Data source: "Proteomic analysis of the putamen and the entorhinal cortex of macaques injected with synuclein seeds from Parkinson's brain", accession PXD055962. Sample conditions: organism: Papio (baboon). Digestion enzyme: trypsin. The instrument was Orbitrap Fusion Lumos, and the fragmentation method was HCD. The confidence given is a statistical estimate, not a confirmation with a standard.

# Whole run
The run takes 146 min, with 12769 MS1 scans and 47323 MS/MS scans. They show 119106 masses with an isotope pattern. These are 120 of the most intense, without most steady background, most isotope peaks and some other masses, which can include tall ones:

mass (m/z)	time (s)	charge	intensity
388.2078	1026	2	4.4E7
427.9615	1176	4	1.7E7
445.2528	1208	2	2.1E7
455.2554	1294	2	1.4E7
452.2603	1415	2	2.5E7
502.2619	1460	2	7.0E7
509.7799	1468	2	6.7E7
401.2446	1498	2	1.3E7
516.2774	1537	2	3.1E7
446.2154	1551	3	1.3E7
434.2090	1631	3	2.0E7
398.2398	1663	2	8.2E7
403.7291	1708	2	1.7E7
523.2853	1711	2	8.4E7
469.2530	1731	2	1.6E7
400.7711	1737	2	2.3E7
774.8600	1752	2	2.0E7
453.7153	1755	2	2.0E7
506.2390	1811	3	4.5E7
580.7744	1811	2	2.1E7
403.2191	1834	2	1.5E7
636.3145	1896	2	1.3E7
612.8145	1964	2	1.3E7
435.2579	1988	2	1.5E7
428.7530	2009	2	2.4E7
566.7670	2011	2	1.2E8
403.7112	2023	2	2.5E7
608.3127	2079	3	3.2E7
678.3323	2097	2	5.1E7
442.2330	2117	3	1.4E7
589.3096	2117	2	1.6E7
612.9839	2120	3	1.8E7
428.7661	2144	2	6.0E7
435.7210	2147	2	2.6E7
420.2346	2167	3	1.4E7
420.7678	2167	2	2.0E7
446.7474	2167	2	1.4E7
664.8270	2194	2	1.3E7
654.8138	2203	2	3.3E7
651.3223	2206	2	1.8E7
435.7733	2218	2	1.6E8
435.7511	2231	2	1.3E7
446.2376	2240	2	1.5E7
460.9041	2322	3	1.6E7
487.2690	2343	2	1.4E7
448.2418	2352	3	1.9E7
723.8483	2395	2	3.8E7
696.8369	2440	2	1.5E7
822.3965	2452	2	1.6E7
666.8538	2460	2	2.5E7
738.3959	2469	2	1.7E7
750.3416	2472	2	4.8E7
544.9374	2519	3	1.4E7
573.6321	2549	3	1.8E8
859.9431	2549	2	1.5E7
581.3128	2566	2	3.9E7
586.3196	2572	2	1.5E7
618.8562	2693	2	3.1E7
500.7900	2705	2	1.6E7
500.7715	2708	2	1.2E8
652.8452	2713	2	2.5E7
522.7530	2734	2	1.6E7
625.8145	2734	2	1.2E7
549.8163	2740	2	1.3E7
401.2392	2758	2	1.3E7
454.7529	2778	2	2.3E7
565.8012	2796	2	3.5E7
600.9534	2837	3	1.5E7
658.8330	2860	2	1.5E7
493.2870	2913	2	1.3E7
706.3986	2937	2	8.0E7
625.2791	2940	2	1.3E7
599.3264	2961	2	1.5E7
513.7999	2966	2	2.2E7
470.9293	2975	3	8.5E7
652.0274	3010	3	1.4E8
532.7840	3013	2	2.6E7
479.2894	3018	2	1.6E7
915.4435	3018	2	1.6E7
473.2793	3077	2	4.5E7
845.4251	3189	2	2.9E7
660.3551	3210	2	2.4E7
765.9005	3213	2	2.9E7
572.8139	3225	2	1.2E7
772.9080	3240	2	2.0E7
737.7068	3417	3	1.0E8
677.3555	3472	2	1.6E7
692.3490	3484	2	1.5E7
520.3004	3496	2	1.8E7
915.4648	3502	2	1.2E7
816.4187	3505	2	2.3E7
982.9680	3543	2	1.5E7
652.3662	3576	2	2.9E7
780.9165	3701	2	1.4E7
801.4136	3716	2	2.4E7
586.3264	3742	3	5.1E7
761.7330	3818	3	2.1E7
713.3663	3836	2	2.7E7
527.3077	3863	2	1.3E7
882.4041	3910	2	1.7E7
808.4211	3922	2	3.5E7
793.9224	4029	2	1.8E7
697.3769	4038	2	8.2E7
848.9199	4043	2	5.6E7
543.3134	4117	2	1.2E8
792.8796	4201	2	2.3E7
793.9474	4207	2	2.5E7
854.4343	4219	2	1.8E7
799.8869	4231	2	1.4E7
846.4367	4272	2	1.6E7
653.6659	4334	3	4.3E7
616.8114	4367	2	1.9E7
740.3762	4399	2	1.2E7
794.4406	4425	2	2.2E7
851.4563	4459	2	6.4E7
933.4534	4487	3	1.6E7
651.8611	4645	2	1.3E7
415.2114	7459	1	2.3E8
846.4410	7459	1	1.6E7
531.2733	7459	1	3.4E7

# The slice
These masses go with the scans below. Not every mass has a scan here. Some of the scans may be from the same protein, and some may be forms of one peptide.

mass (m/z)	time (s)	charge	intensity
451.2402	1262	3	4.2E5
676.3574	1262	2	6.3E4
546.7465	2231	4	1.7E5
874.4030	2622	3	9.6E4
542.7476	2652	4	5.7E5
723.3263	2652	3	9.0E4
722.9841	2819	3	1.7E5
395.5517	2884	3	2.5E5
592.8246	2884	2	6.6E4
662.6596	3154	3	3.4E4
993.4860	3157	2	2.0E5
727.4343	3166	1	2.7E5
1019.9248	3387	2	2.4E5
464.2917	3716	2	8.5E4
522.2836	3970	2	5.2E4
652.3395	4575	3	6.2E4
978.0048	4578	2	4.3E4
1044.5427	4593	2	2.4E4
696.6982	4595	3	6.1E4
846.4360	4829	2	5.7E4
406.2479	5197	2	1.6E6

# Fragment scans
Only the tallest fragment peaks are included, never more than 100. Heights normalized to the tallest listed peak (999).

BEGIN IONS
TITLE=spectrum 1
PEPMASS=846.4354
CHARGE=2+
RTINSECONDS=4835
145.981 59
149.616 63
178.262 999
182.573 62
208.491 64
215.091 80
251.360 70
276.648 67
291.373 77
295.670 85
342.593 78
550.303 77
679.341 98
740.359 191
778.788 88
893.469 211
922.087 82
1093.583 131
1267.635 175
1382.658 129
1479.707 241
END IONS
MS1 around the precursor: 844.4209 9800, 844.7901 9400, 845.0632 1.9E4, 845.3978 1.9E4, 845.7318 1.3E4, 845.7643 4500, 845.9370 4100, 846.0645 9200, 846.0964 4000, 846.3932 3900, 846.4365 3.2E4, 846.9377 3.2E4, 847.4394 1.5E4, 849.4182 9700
Annotation: 550.303 = y4, 679.341 = y5 +E, 893.469 = y7 +TL, 1093.583 = y9 +SL, 1267.635 = y10 +C[+71.0371], 1382.658 = y11 +D, 1479.707 = y12 +P, 740.359 = y12++
First choice: VIPDC[+71.0371]SLTLEDFLR
Confidence: very likely, 90%
Next best: -
From: PHD finger protein 24 (PHF24, A0A096P197, Papio anubis)

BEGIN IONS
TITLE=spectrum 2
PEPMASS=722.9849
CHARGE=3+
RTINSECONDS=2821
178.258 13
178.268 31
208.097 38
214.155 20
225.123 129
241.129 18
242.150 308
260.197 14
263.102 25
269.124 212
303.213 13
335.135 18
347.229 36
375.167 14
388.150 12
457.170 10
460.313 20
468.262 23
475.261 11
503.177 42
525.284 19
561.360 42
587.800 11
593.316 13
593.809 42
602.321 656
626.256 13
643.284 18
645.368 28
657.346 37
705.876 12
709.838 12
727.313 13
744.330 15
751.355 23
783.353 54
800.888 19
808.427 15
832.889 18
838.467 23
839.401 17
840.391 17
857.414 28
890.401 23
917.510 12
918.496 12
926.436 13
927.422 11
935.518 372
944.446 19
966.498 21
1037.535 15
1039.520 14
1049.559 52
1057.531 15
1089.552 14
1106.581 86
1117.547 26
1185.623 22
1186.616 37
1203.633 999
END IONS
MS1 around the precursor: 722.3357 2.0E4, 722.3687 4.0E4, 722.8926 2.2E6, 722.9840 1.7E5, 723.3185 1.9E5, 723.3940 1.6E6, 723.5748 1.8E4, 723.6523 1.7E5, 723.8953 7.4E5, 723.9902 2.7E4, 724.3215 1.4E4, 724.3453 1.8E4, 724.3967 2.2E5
Annotation: 303.213 = y2 +RK, 475.261 = y4 +GD, 645.368 = y6 +GL, 808.427 = y7 +Y, 966.498 = y9 +GT, 1037.535 = y10 +A, 587.800 = y11++ +H, 709.838 = y13++ +ED, 783.353 = y14++ +M[+15.9949], 832.889 = y15++ +V, 890.401 = y16++ +D, 388.150 = b3 +[-17.0265]-QEF, 503.177 = b4 +D, 751.355 = y14-CH4SO++, 800.888 = y15-CH4SO++
First choice: [-17.0265]-QEFDVM[+15.9949]EDHAGTYGLGDRK
Confidence: very likely, 90%
Next best: -
From: Microtubule-associated protein (MAPT, A0A2I3LT85, Papio anubis)

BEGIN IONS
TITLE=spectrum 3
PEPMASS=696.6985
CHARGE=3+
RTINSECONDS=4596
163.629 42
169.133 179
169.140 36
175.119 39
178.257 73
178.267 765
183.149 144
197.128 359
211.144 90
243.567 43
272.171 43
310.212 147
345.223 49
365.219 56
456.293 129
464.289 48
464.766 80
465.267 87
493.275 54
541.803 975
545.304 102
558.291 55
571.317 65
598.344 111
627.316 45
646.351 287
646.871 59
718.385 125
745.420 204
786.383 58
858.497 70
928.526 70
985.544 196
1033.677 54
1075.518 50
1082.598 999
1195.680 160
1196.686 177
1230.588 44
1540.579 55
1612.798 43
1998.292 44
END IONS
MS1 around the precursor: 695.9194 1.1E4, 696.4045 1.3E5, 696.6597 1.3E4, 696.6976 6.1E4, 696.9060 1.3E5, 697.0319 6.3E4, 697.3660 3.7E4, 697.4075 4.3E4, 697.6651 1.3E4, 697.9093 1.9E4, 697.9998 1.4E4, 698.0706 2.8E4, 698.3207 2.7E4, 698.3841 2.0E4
Annotation: 175.119 = y1 +R, 345.223 = y3 +AV, 545.304 = y5 +AE, 646.351 = y6 +T, 745.420 = y7 +V, 858.497 = y8 +L, 558.291 = b7, 1230.588 = b13
First choice: GAASSALELTEAELVTAEAVR
Confidence: very likely, 90%
Next best: -
From: 10-formyltetrahydrofolate dehydrogenase (ALDH1L1, A0A096N9E1, Papio anubis)
Likely also present: VPLPGPLFDALPR (2+), giving 197.128 = b2, 272.171 = y2, 310.212 = b3, 456.293 = y4, 464.289 = b5, 571.317 = y5, 718.385 = y6, 928.526 = y8, 985.544 = y9, 1082.598 = y10, 1195.680 = y11

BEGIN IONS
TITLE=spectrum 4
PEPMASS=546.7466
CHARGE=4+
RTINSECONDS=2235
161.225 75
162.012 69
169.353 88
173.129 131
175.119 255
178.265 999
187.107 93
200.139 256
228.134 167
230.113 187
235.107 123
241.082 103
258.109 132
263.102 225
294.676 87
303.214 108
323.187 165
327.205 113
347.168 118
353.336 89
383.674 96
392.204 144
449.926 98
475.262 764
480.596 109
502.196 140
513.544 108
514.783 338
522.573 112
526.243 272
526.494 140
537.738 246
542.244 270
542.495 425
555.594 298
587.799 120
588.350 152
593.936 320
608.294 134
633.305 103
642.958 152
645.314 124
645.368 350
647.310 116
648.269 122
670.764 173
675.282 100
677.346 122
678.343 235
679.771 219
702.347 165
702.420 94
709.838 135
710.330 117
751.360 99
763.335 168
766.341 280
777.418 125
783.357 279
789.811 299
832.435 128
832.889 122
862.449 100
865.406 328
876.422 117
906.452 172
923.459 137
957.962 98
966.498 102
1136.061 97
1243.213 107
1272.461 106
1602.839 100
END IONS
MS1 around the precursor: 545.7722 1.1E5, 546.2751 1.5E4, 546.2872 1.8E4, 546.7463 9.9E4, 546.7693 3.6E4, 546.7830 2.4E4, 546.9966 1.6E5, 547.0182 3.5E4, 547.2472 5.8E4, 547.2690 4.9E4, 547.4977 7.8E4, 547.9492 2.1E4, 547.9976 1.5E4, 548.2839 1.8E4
Compared with scan 2, the neutral mass is about 17.02 Da heavier. Shared peaks include scan 2's y2, y4, y6, y9, y11++, y13++, y14++ and y15++.
Annotation: 303.214 = y2 +RK, 475.262 = y4 +GD, 588.350 = y5 +L, 294.676 = y5++, 645.368 = y6 +G, 323.187 = y6++, 966.498 = y9 +GTY, 587.799 = y11++ +HA, 392.204 = y11+++, 645.314 = y12++ +D, 709.838 = y13++ +E, 783.357 = y14++ +M[+15.9949], 522.573 = y14+++, 832.889 = y15++ +V, 555.594 = y15+++, 593.936 = y16+++ +D, 642.958 = y17+++ +F, 258.109 = b2 +QE, 751.360 = y14-CH4SO++, 241.082 = b2-NH3, 502.196 = b4-H2O, 679.771 = b12-H2O++, 789.811 = b14-H2O++, 230.113 = a2, 542.244 = parent-H2O++++, 542.495 = parent-NH3++++, 228.134 = int. GLG, 235.107 = int. FD-CO, 263.102 = int. FD
First choice: QEFDVM[+15.9949]EDHAGTYGLGDRK
Confidence: near certain, 99%
Next best: -
From: Microtubule-associated protein (MAPT, A0A2I3LT85, Papio anubis)

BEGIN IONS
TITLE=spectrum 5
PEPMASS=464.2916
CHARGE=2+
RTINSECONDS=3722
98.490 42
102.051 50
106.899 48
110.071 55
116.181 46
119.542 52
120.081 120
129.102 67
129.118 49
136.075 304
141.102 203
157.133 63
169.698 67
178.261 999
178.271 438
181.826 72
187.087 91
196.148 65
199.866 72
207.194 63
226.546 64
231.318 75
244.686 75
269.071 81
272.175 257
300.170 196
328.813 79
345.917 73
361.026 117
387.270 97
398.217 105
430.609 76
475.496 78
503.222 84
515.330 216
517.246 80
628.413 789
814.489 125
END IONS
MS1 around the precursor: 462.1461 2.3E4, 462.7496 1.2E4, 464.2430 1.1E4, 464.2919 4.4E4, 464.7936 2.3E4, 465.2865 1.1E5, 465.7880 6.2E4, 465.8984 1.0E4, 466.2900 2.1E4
Annotation: 515.330 = y4, 628.413 = y5 +L, 300.170 = b2 +WL, 272.175 = a2
First choice: WLLNLIR
Confidence: very likely, 85%
Next best: something unlisted - long shot, 15%
From: Nuclear RNA export factor 3 (NXF3, A0A2I3NFW7, Papio anubis)

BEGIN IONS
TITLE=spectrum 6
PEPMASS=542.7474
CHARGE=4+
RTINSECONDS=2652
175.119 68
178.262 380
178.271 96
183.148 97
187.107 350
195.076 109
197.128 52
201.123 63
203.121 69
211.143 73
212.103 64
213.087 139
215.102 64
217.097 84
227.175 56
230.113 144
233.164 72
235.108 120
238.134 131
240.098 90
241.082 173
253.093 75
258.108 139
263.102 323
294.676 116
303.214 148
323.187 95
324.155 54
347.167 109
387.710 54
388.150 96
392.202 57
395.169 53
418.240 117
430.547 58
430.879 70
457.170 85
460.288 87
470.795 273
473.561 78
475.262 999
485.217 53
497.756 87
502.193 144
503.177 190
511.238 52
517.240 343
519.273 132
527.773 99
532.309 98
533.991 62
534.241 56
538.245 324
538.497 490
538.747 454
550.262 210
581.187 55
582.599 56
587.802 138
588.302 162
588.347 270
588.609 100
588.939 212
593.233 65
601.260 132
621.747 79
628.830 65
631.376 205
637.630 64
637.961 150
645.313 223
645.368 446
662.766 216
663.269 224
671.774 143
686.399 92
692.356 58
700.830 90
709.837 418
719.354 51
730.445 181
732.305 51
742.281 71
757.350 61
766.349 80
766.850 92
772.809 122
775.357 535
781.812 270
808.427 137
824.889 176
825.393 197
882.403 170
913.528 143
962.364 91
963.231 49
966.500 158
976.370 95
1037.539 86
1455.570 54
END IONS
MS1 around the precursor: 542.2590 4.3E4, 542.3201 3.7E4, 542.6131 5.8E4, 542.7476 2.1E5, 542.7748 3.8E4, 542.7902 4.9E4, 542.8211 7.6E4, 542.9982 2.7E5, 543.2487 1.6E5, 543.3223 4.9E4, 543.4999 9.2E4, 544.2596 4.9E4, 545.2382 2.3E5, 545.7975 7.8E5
Against scan 4, the neutral mass is about 16.00 Da lighter. Shared peaks include scan 4's y5++, y6, y6++, y9, y11++, y11+++, y12++ and y13++. Shifted by that mass, divided by the ion's charge: that scan's y14++ to 775.357, y14+++ to 517.240, y15++ to 824.889, y15+++ to 550.262, y16+++ to 588.609.
Annotation: 303.214 = y2 +RK, 418.240 = y3 +D, 475.262 = y4 +G, 238.134 = y4++, 588.347 = y5 +L, 294.676 = y5++, 645.368 = y6 +G, 323.187 = y6++, 808.427 = y7 +Y, 966.500 = y9 +GT, 1037.539 = y10 +A, 519.273 = y10++, 587.802 = y11++ +H, 392.202 = y11+++, 645.313 = y12++ +D, 430.547 = y12+++, 709.837 = y13++ +E, 473.561 = y13+++, 775.357 = y14++ +M, 517.240 = y14+++, 824.889 = y15++ +V, 550.262 = y15+++, 882.403 = y16++ +D, 588.609 = y16+++, 637.630 = y17+++ +F, 258.108 = b2 +QE, 700.830 = y13-H2O++, 766.349 = y14-H2O++, 766.850 = y14-NH3++, 240.098 = b2-H2O, 241.082 = b2-NH3, 388.150 = b3-NH3, 502.193 = b4-H2O, 503.177 = b4-NH3, 601.260 = b5-H2O, 732.305 = b6-H2O, 976.370 = b8-H2O, 593.233 = b10-NH3++, 671.774 = b12-H2O++, 781.812 = b14-H2O++, 230.113 = a2, 538.245 = parent-H2O++++, 538.497 = parent-NH3++++, 187.107 = int. DV-CO, 215.102 = int. DV, 235.108 = int. FD-CO, 253.093 = int. DH, 263.102 = int. FD, 430.879 = y12+++ 13C, 538.747 = parent-NH3++++ 13C, 588.302 = y11++ 13C, 825.393 = y15++ 13C
First choice: QEFDVMEDHAGTYGLGDRK
Confidence: near certain, 99%
Next best: -
From: Microtubule-associated protein (MAPT, A0A2I3LT85, Papio anubis)

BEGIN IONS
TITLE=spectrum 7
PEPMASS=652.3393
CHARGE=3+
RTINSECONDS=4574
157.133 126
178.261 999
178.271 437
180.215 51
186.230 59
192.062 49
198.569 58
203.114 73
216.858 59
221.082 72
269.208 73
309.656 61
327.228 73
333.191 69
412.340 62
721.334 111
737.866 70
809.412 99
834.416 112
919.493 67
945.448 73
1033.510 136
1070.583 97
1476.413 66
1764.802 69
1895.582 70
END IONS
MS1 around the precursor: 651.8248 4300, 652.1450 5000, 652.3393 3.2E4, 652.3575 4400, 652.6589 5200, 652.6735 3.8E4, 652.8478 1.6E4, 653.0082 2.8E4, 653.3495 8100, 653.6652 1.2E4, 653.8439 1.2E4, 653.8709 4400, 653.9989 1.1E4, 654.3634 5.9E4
Annotation: 333.191 = y2 +WK, 721.334 = y5 +QEM, 834.416 = y6 +L, 1033.510 = y8 +AQ, 809.412 = b10, 945.448 = y7-NH3, 157.133 = a2
First choice: ALGAAAAGPELAQLQEMWK
Confidence: very likely, 90%
Next best: -
From: Spectrin beta chain (SPTBN2, A0A096MRI4, Papio anubis)

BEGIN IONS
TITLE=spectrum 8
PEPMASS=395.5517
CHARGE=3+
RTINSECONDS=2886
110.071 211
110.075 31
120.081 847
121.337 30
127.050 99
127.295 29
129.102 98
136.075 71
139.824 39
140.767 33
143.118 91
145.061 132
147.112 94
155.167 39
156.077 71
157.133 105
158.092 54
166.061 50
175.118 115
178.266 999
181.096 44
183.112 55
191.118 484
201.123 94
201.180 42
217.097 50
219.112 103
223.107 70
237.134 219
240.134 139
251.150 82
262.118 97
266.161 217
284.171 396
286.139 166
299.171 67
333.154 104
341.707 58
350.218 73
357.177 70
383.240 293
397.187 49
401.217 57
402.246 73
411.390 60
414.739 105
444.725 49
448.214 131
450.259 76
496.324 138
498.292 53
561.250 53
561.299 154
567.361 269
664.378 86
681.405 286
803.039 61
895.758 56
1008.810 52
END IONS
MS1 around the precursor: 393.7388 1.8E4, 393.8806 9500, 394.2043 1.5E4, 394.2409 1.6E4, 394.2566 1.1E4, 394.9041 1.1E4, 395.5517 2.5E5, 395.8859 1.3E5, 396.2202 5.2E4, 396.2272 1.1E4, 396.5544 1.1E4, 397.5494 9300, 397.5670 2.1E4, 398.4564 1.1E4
Annotation: 147.112 = y1 +K, 284.171 = y2 +H, 383.240 = y3 +V, 496.324 = y4 +I, 567.361 = y5 +A, 681.405 = y6 +N, 414.739 = y7++ +F, 450.259 = y8++ +A, 286.139 = b3 +DGL, 357.177 = b4 +A, 129.102 = y1-H2O, 266.161 = y2-H2O, 664.378 = y6-NH3, 498.292 = y9-NH3++, 145.061 = a2, 191.118 = int. AF-CO, 219.112 = int. AF, 237.134 = int. VH, 262.118 = int. FN, 299.171 = int. NAI, 333.154 = int. AFN, 350.218 = int. IVH, 110.071 = Imm-H, 120.081 = Imm-F
First choice: DGLAFNAIVHK
Confidence: near certain, 99%
Next best: -
From: Spectrin beta chain (SPTBN2, A0A096MRI4, Papio anubis)

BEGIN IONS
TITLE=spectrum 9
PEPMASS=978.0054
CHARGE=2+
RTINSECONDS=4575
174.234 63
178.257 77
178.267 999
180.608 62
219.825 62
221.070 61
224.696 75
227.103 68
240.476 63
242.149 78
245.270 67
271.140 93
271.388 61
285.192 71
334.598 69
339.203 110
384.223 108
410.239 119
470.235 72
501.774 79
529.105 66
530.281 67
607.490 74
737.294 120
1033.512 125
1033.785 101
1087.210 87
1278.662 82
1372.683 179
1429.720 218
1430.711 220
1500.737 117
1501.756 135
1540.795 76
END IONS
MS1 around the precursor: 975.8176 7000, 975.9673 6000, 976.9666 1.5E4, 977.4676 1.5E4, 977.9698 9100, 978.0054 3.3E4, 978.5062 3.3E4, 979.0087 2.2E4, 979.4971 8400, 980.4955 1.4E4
Annotation: 1033.512 = y8, 1372.683 = y11 +PEL, 1429.720 = y12 +G, 1500.737 = y13 +A, 242.149 = b3 +ALG, 384.223 = b5 +AA, 1430.711 = y12 13C
First choice: ALGAAAAGPELAQLQEMWK
Confidence: very likely, 90%
Next best: -
From: Spectrin beta chain (SPTBN2, A0A096MRI4, Papio anubis)

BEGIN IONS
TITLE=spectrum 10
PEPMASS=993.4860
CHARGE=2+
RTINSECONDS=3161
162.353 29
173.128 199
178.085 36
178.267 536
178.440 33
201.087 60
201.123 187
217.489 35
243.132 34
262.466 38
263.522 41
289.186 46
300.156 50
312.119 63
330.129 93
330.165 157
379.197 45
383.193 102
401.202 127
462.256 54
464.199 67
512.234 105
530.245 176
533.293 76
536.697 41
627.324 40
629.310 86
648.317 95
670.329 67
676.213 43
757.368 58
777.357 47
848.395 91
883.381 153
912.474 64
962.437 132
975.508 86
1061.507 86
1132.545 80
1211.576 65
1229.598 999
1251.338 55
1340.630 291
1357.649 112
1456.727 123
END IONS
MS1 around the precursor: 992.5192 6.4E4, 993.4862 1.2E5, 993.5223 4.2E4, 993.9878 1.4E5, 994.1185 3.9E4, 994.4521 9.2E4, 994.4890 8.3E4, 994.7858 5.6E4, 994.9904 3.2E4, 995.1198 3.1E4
Annotation: 462.256 = y4, 533.293 = y5 +A, 648.317 = y6 +D, 777.357 = y7 +E, 848.395 = y8 +A, 962.437 = y9 +N, 1061.507 = y10 +V, 1132.545 = y11 +A, 1229.598 = y12 +P, 1357.649 = y13 +Q, 1456.727 = y14 +V, 201.123 = b2 +SL, 330.165 = b3 +E, 401.202 = b4 +A, 530.245 = b5 +E, 629.310 = b6 +V, 757.368 = b7 +Q, 1211.576 = y12-H2O, 1340.630 = y13-NH3, 670.329 = y13-H2O++, 383.193 = b4-H2O, 512.234 = b5-H2O, 173.128 = a2, 201.087 = int. EA, 243.132 = int. LE, 300.156 = int. AEV, 312.119 = int. EAE-H2O, 330.129 = int. EAE
First choice: SLEAEVQPAVNAEDADLSK
Confidence: near certain, 99%
Next best: -
From: A kinase-anchoring proteins AKAP-5 and AKAP-12 calmodulin (CaM)-binding domain-containing protein (A0A8I5MYZ9, Papio anubis)

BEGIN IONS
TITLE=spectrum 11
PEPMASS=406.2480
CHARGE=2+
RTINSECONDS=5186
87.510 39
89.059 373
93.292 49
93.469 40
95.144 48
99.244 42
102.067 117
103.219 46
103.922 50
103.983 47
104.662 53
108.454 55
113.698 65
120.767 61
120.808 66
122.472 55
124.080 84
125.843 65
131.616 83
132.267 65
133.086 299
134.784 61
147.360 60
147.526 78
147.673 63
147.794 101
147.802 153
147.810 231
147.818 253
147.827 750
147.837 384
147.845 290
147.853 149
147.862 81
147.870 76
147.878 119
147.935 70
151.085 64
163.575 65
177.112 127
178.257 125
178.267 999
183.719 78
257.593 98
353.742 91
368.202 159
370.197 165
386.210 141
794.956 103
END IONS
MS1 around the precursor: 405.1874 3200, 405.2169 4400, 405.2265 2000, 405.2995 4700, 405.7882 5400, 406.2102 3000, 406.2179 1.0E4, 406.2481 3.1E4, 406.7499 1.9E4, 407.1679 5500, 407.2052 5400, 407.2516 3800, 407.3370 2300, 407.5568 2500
Annotation: 386.210 = y4, 368.202 = y4-H2O
First choice: RVLGGPGR
Confidence: toss-up, 60%
Next best: something unlisted - toss-up, 40%
From: Dynactin subunit 1 (DCTN1, A0A8I5NN68, Papio anubis), if the peptide is right

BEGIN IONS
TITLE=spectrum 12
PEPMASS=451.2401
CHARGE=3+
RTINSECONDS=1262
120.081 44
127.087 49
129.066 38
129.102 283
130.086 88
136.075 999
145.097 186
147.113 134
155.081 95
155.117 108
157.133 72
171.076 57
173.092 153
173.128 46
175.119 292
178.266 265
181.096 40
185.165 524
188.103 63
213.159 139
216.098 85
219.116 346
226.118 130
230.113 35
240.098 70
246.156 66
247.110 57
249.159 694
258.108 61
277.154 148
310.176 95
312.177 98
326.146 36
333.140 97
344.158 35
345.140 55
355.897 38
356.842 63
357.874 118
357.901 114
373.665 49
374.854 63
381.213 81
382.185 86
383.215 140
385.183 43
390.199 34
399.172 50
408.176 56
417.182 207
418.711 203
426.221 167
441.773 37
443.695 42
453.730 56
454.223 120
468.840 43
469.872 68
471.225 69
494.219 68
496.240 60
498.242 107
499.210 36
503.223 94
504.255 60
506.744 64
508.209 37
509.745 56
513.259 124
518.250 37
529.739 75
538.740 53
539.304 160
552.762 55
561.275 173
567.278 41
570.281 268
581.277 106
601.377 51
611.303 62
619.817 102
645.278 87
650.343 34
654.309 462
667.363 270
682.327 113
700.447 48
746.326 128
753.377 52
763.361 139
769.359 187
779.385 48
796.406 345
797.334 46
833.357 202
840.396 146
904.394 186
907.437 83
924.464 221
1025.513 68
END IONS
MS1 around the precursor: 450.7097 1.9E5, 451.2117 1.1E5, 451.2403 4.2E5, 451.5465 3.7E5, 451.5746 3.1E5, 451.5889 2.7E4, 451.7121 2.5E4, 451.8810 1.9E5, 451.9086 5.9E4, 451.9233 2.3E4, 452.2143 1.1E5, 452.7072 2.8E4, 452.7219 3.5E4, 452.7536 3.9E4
Annotation: 175.119 = y1 +R, 312.177 = y2 +H, 426.221 = y3 +N, 539.304 = y4 +L, 667.363 = y5 +Q, 796.406 = y6 +E, 924.464 = y7 +Q, 1025.513 = y8 +T, 513.259 = y8++, 570.281 = y9++ +N, 619.817 = y10++ +V, 213.159 = b2 +IV, 779.385 = y6-NH3, 907.437 = y7-NH3, 453.730 = y7-H2O++, 454.223 = y7-NH3++, 504.255 = y8-H2O++, 561.275 = y9-H2O++, 611.303 = y10-NH3++, 310.176 = b3-NH3, 185.165 = a2, 326.146 = int. NTQ-H2O, 344.158 = int. NTQ
First choice: IVNTQEQLNHR
Confidence: near certain, 99%
Next best: -
From: Spectrin beta chain (SPTBN2, A0A096MRI4, Papio anubis)
Likely also present: YLATASTM[+15.9949]DHAR (3+), giving 246.156 = y2, 277.154 = b2, 383.215 = y3, 498.242 = y4, 645.278 = y5, 746.326 = y6, 833.357 = y7, 904.394 = y8

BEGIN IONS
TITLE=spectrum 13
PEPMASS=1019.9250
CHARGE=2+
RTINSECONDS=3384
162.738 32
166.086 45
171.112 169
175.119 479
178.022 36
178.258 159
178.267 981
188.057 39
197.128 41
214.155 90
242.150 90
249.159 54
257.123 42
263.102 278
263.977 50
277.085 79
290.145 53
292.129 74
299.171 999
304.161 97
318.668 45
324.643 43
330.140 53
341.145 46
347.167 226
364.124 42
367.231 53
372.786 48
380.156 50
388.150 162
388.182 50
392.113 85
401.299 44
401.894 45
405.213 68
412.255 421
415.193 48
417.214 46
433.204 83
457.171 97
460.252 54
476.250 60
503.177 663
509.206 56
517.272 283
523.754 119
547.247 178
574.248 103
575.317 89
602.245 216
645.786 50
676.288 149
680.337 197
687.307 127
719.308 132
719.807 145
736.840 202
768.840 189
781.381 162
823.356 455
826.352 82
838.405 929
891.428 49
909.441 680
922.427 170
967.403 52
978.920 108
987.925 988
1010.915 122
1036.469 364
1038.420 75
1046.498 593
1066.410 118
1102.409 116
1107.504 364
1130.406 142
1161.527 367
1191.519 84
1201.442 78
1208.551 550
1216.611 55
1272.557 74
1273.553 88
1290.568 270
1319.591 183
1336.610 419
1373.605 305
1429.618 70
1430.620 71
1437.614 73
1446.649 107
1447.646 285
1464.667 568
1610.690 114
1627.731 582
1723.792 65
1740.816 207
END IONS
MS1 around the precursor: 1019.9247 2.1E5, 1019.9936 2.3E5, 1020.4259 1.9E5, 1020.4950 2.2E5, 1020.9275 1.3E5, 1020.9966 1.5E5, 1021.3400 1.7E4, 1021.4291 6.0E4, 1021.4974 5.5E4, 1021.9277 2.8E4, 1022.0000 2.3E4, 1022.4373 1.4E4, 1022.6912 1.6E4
Compared with scan 2, this peptide measures about 128.10 Da lighter. The peaks in common include scan 2's b3 and b4. Moved by the same mass: scan 2's y2 to 175.119 (y1 here), y4 to 347.167 (y3 here), y6 to 517.272 (y5 here), y7 to 680.337 (y6 here), y9 to 838.405 (y8 here).
Annotation: 175.119 = y1 +R, 290.145 = y2 +D, 347.167 = y3 +G, 460.252 = y4 +L, 517.272 = y5 +G, 680.337 = y6 +Y, 781.381 = y7 +T, 838.405 = y8 +G, 909.441 = y9 +A, 1046.498 = y10 +H, 523.754 = y10++, 1161.527 = y11 +D, 1290.568 = y12 +E, 645.786 = y12++, 1437.614 = y13 +M[+15.9949], 719.308 = y13++, 768.840 = y14++ +V, 826.352 = y15++ +D, 388.150 = b3 +[-17.0265]-QEF, 503.177 = b4 +D, 602.245 = b5 +V, 1130.406 = b9, 1201.442 = b10 +A, 330.140 = y3-NH3, 891.428 = y9-H2O, 1272.557 = y12-H2O, 1273.553 = y12-NH3, 1373.605 = y13-CH4SO, 687.307 = y13-CH4SO++, 736.840 = y14-CH4SO++, 1066.410 = b9-CH4SO, 574.248 = a5, 1102.409 = a9, 987.925 = parent-CH4SO++, 1010.915 = parent-H2O++, 392.113 = int. M[+15.9949]ED, 509.206 = int. FDVM[+15.9949], 719.807 = y13++ 13C
First choice: [-17.0265]-QEFDVM[+15.9949]EDHAGTYGLGDR
Confidence: near certain, 99%
Next best: -
From: Microtubule-associated protein (MAPT, A0A2I3LT85, Papio anubis)
Likely also present: AVQLYQQTANVFENEER (2+), giving 171.112 = b2, 299.171 = b3, 304.161 = y2, 412.255 = b4, 433.204 = y3, 547.247 = y4, 575.317 = b5, 676.288 = y5, 823.356 = y6, 922.427 = y7, 1036.469 = y8, 1107.504 = y9, 1208.551 = y10, 1336.610 = y11, 1464.667 = y12, 1627.731 = y13, 1740.816 = y14

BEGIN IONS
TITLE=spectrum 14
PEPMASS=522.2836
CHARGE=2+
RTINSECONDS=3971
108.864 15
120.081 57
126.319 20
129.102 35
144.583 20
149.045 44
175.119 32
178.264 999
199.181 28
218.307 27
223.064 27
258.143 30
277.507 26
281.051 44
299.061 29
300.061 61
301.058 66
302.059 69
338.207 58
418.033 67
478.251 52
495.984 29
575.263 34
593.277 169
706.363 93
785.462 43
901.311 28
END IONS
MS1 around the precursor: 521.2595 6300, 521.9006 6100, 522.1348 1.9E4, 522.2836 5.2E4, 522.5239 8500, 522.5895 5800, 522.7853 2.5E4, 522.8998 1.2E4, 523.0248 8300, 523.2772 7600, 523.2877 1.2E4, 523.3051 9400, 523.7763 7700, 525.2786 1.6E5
Annotation: 478.251 = y4, 593.277 = y5 +D, 706.363 = y6 +L, 338.207 = b3 +[-17.0265]-QLL, 129.102 = y1-H2O, 258.143 = y2-H2O, 575.263 = y5-H2O
First choice: [-17.0265]-QLLLDTTEK
Confidence: very likely, 90%
Next best: -
From: Spectrin beta chain (SPTBN2, A0A096MRI4, Papio anubis)

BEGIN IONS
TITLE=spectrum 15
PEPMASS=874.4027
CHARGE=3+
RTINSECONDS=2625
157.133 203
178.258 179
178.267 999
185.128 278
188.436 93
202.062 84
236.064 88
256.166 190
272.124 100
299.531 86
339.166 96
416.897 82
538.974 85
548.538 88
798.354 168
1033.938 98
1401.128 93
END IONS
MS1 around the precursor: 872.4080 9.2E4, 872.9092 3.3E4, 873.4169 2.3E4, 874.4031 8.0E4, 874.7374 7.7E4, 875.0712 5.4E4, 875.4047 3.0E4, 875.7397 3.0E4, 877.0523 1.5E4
Annotation: 798.354 = y14++, 1033.938 = y18++, 185.128 = b2 +AL, 256.166 = b3 +A, 157.133 = a2, 272.124 = int. AAE
First choice: ALAAEVEVQDGPNENGEM[+15.9949]FM[+15.9949]RPGK
Confidence: toss-up, 60%
Next best: something unlisted - toss-up, 40%
From: Cytochrome c1, heme protein, mitochondrial (CYC1, A0A8I5NVF4, Papio anubis), if the peptide is right

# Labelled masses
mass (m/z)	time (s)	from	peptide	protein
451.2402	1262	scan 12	IVNTQEQLNHR	SPTBN2
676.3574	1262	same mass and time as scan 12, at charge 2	IVNTQEQLNHR	SPTBN2
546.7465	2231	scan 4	QEFDVM[+15.9949]EDHAGTYGLGDRK	MAPT
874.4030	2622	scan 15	ALAAEVEVQDGPNENGEM[+15.9949]FM[+15.9949]RPGK (uncertain)	CYC1, if the peptide is right
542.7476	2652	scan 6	QEFDVMEDHAGTYGLGDRK	MAPT
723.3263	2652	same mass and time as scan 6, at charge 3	QEFDVMEDHAGTYGLGDRK	MAPT
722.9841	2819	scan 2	[-17.0265]-QEFDVM[+15.9949]EDHAGTYGLGDRK	MAPT
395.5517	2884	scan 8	DGLAFNAIVHK	SPTBN2
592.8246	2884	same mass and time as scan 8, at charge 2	DGLAFNAIVHK	SPTBN2
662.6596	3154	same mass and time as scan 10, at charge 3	SLEAEVQPAVNAEDADLSK	A kinase-anchoring proteins AKAP-5 and AKAP-12 calmodulin (CaM)-binding domain-containing protein (A0A8I5MYZ9)
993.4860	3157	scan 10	SLEAEVQPAVNAEDADLSK	A kinase-anchoring proteins AKAP-5 and AKAP-12 calmodulin (CaM)-binding domain-containing protein (A0A8I5MYZ9)
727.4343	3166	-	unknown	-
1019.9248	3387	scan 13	[-17.0265]-QEFDVM[+15.9949]EDHAGTYGLGDR	MAPT
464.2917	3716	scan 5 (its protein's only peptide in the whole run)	WLLNLIR	NXF3 (rests on one peptide)
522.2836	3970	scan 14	[-17.0265]-QLLLDTTEK	SPTBN2
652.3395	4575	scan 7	ALGAAAAGPELAQLQEMWK	SPTBN2
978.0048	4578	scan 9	ALGAAAAGPELAQLQEMWK	SPTBN2
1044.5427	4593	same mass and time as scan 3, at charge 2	GAASSALELTEAELVTAEAVR	ALDH1L1
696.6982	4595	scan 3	GAASSALELTEAELVTAEAVR	ALDH1L1
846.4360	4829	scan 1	VIPDC[+71.0371]SLTLEDFLR	PHF24
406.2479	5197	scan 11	RVLGGPGR (uncertain)	DCTN1, if the peptide is right

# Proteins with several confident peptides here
- Scans 2, 4, 6 and 13: 2 peptides of Microtubule-associated protein (MAPT, A0A2I3LT85, Papio anubis). These scans cover residues 6-24 of its 441 residues.
- Scans 7, 8, 9, 12 and 14: 4 peptides of Spectrin beta chain (SPTBN2, A0A096MRI4, Papio anubis). These scans cover residues 207-217, 929-939, 1553-1571 and 1901-1909 of its 2390 residues.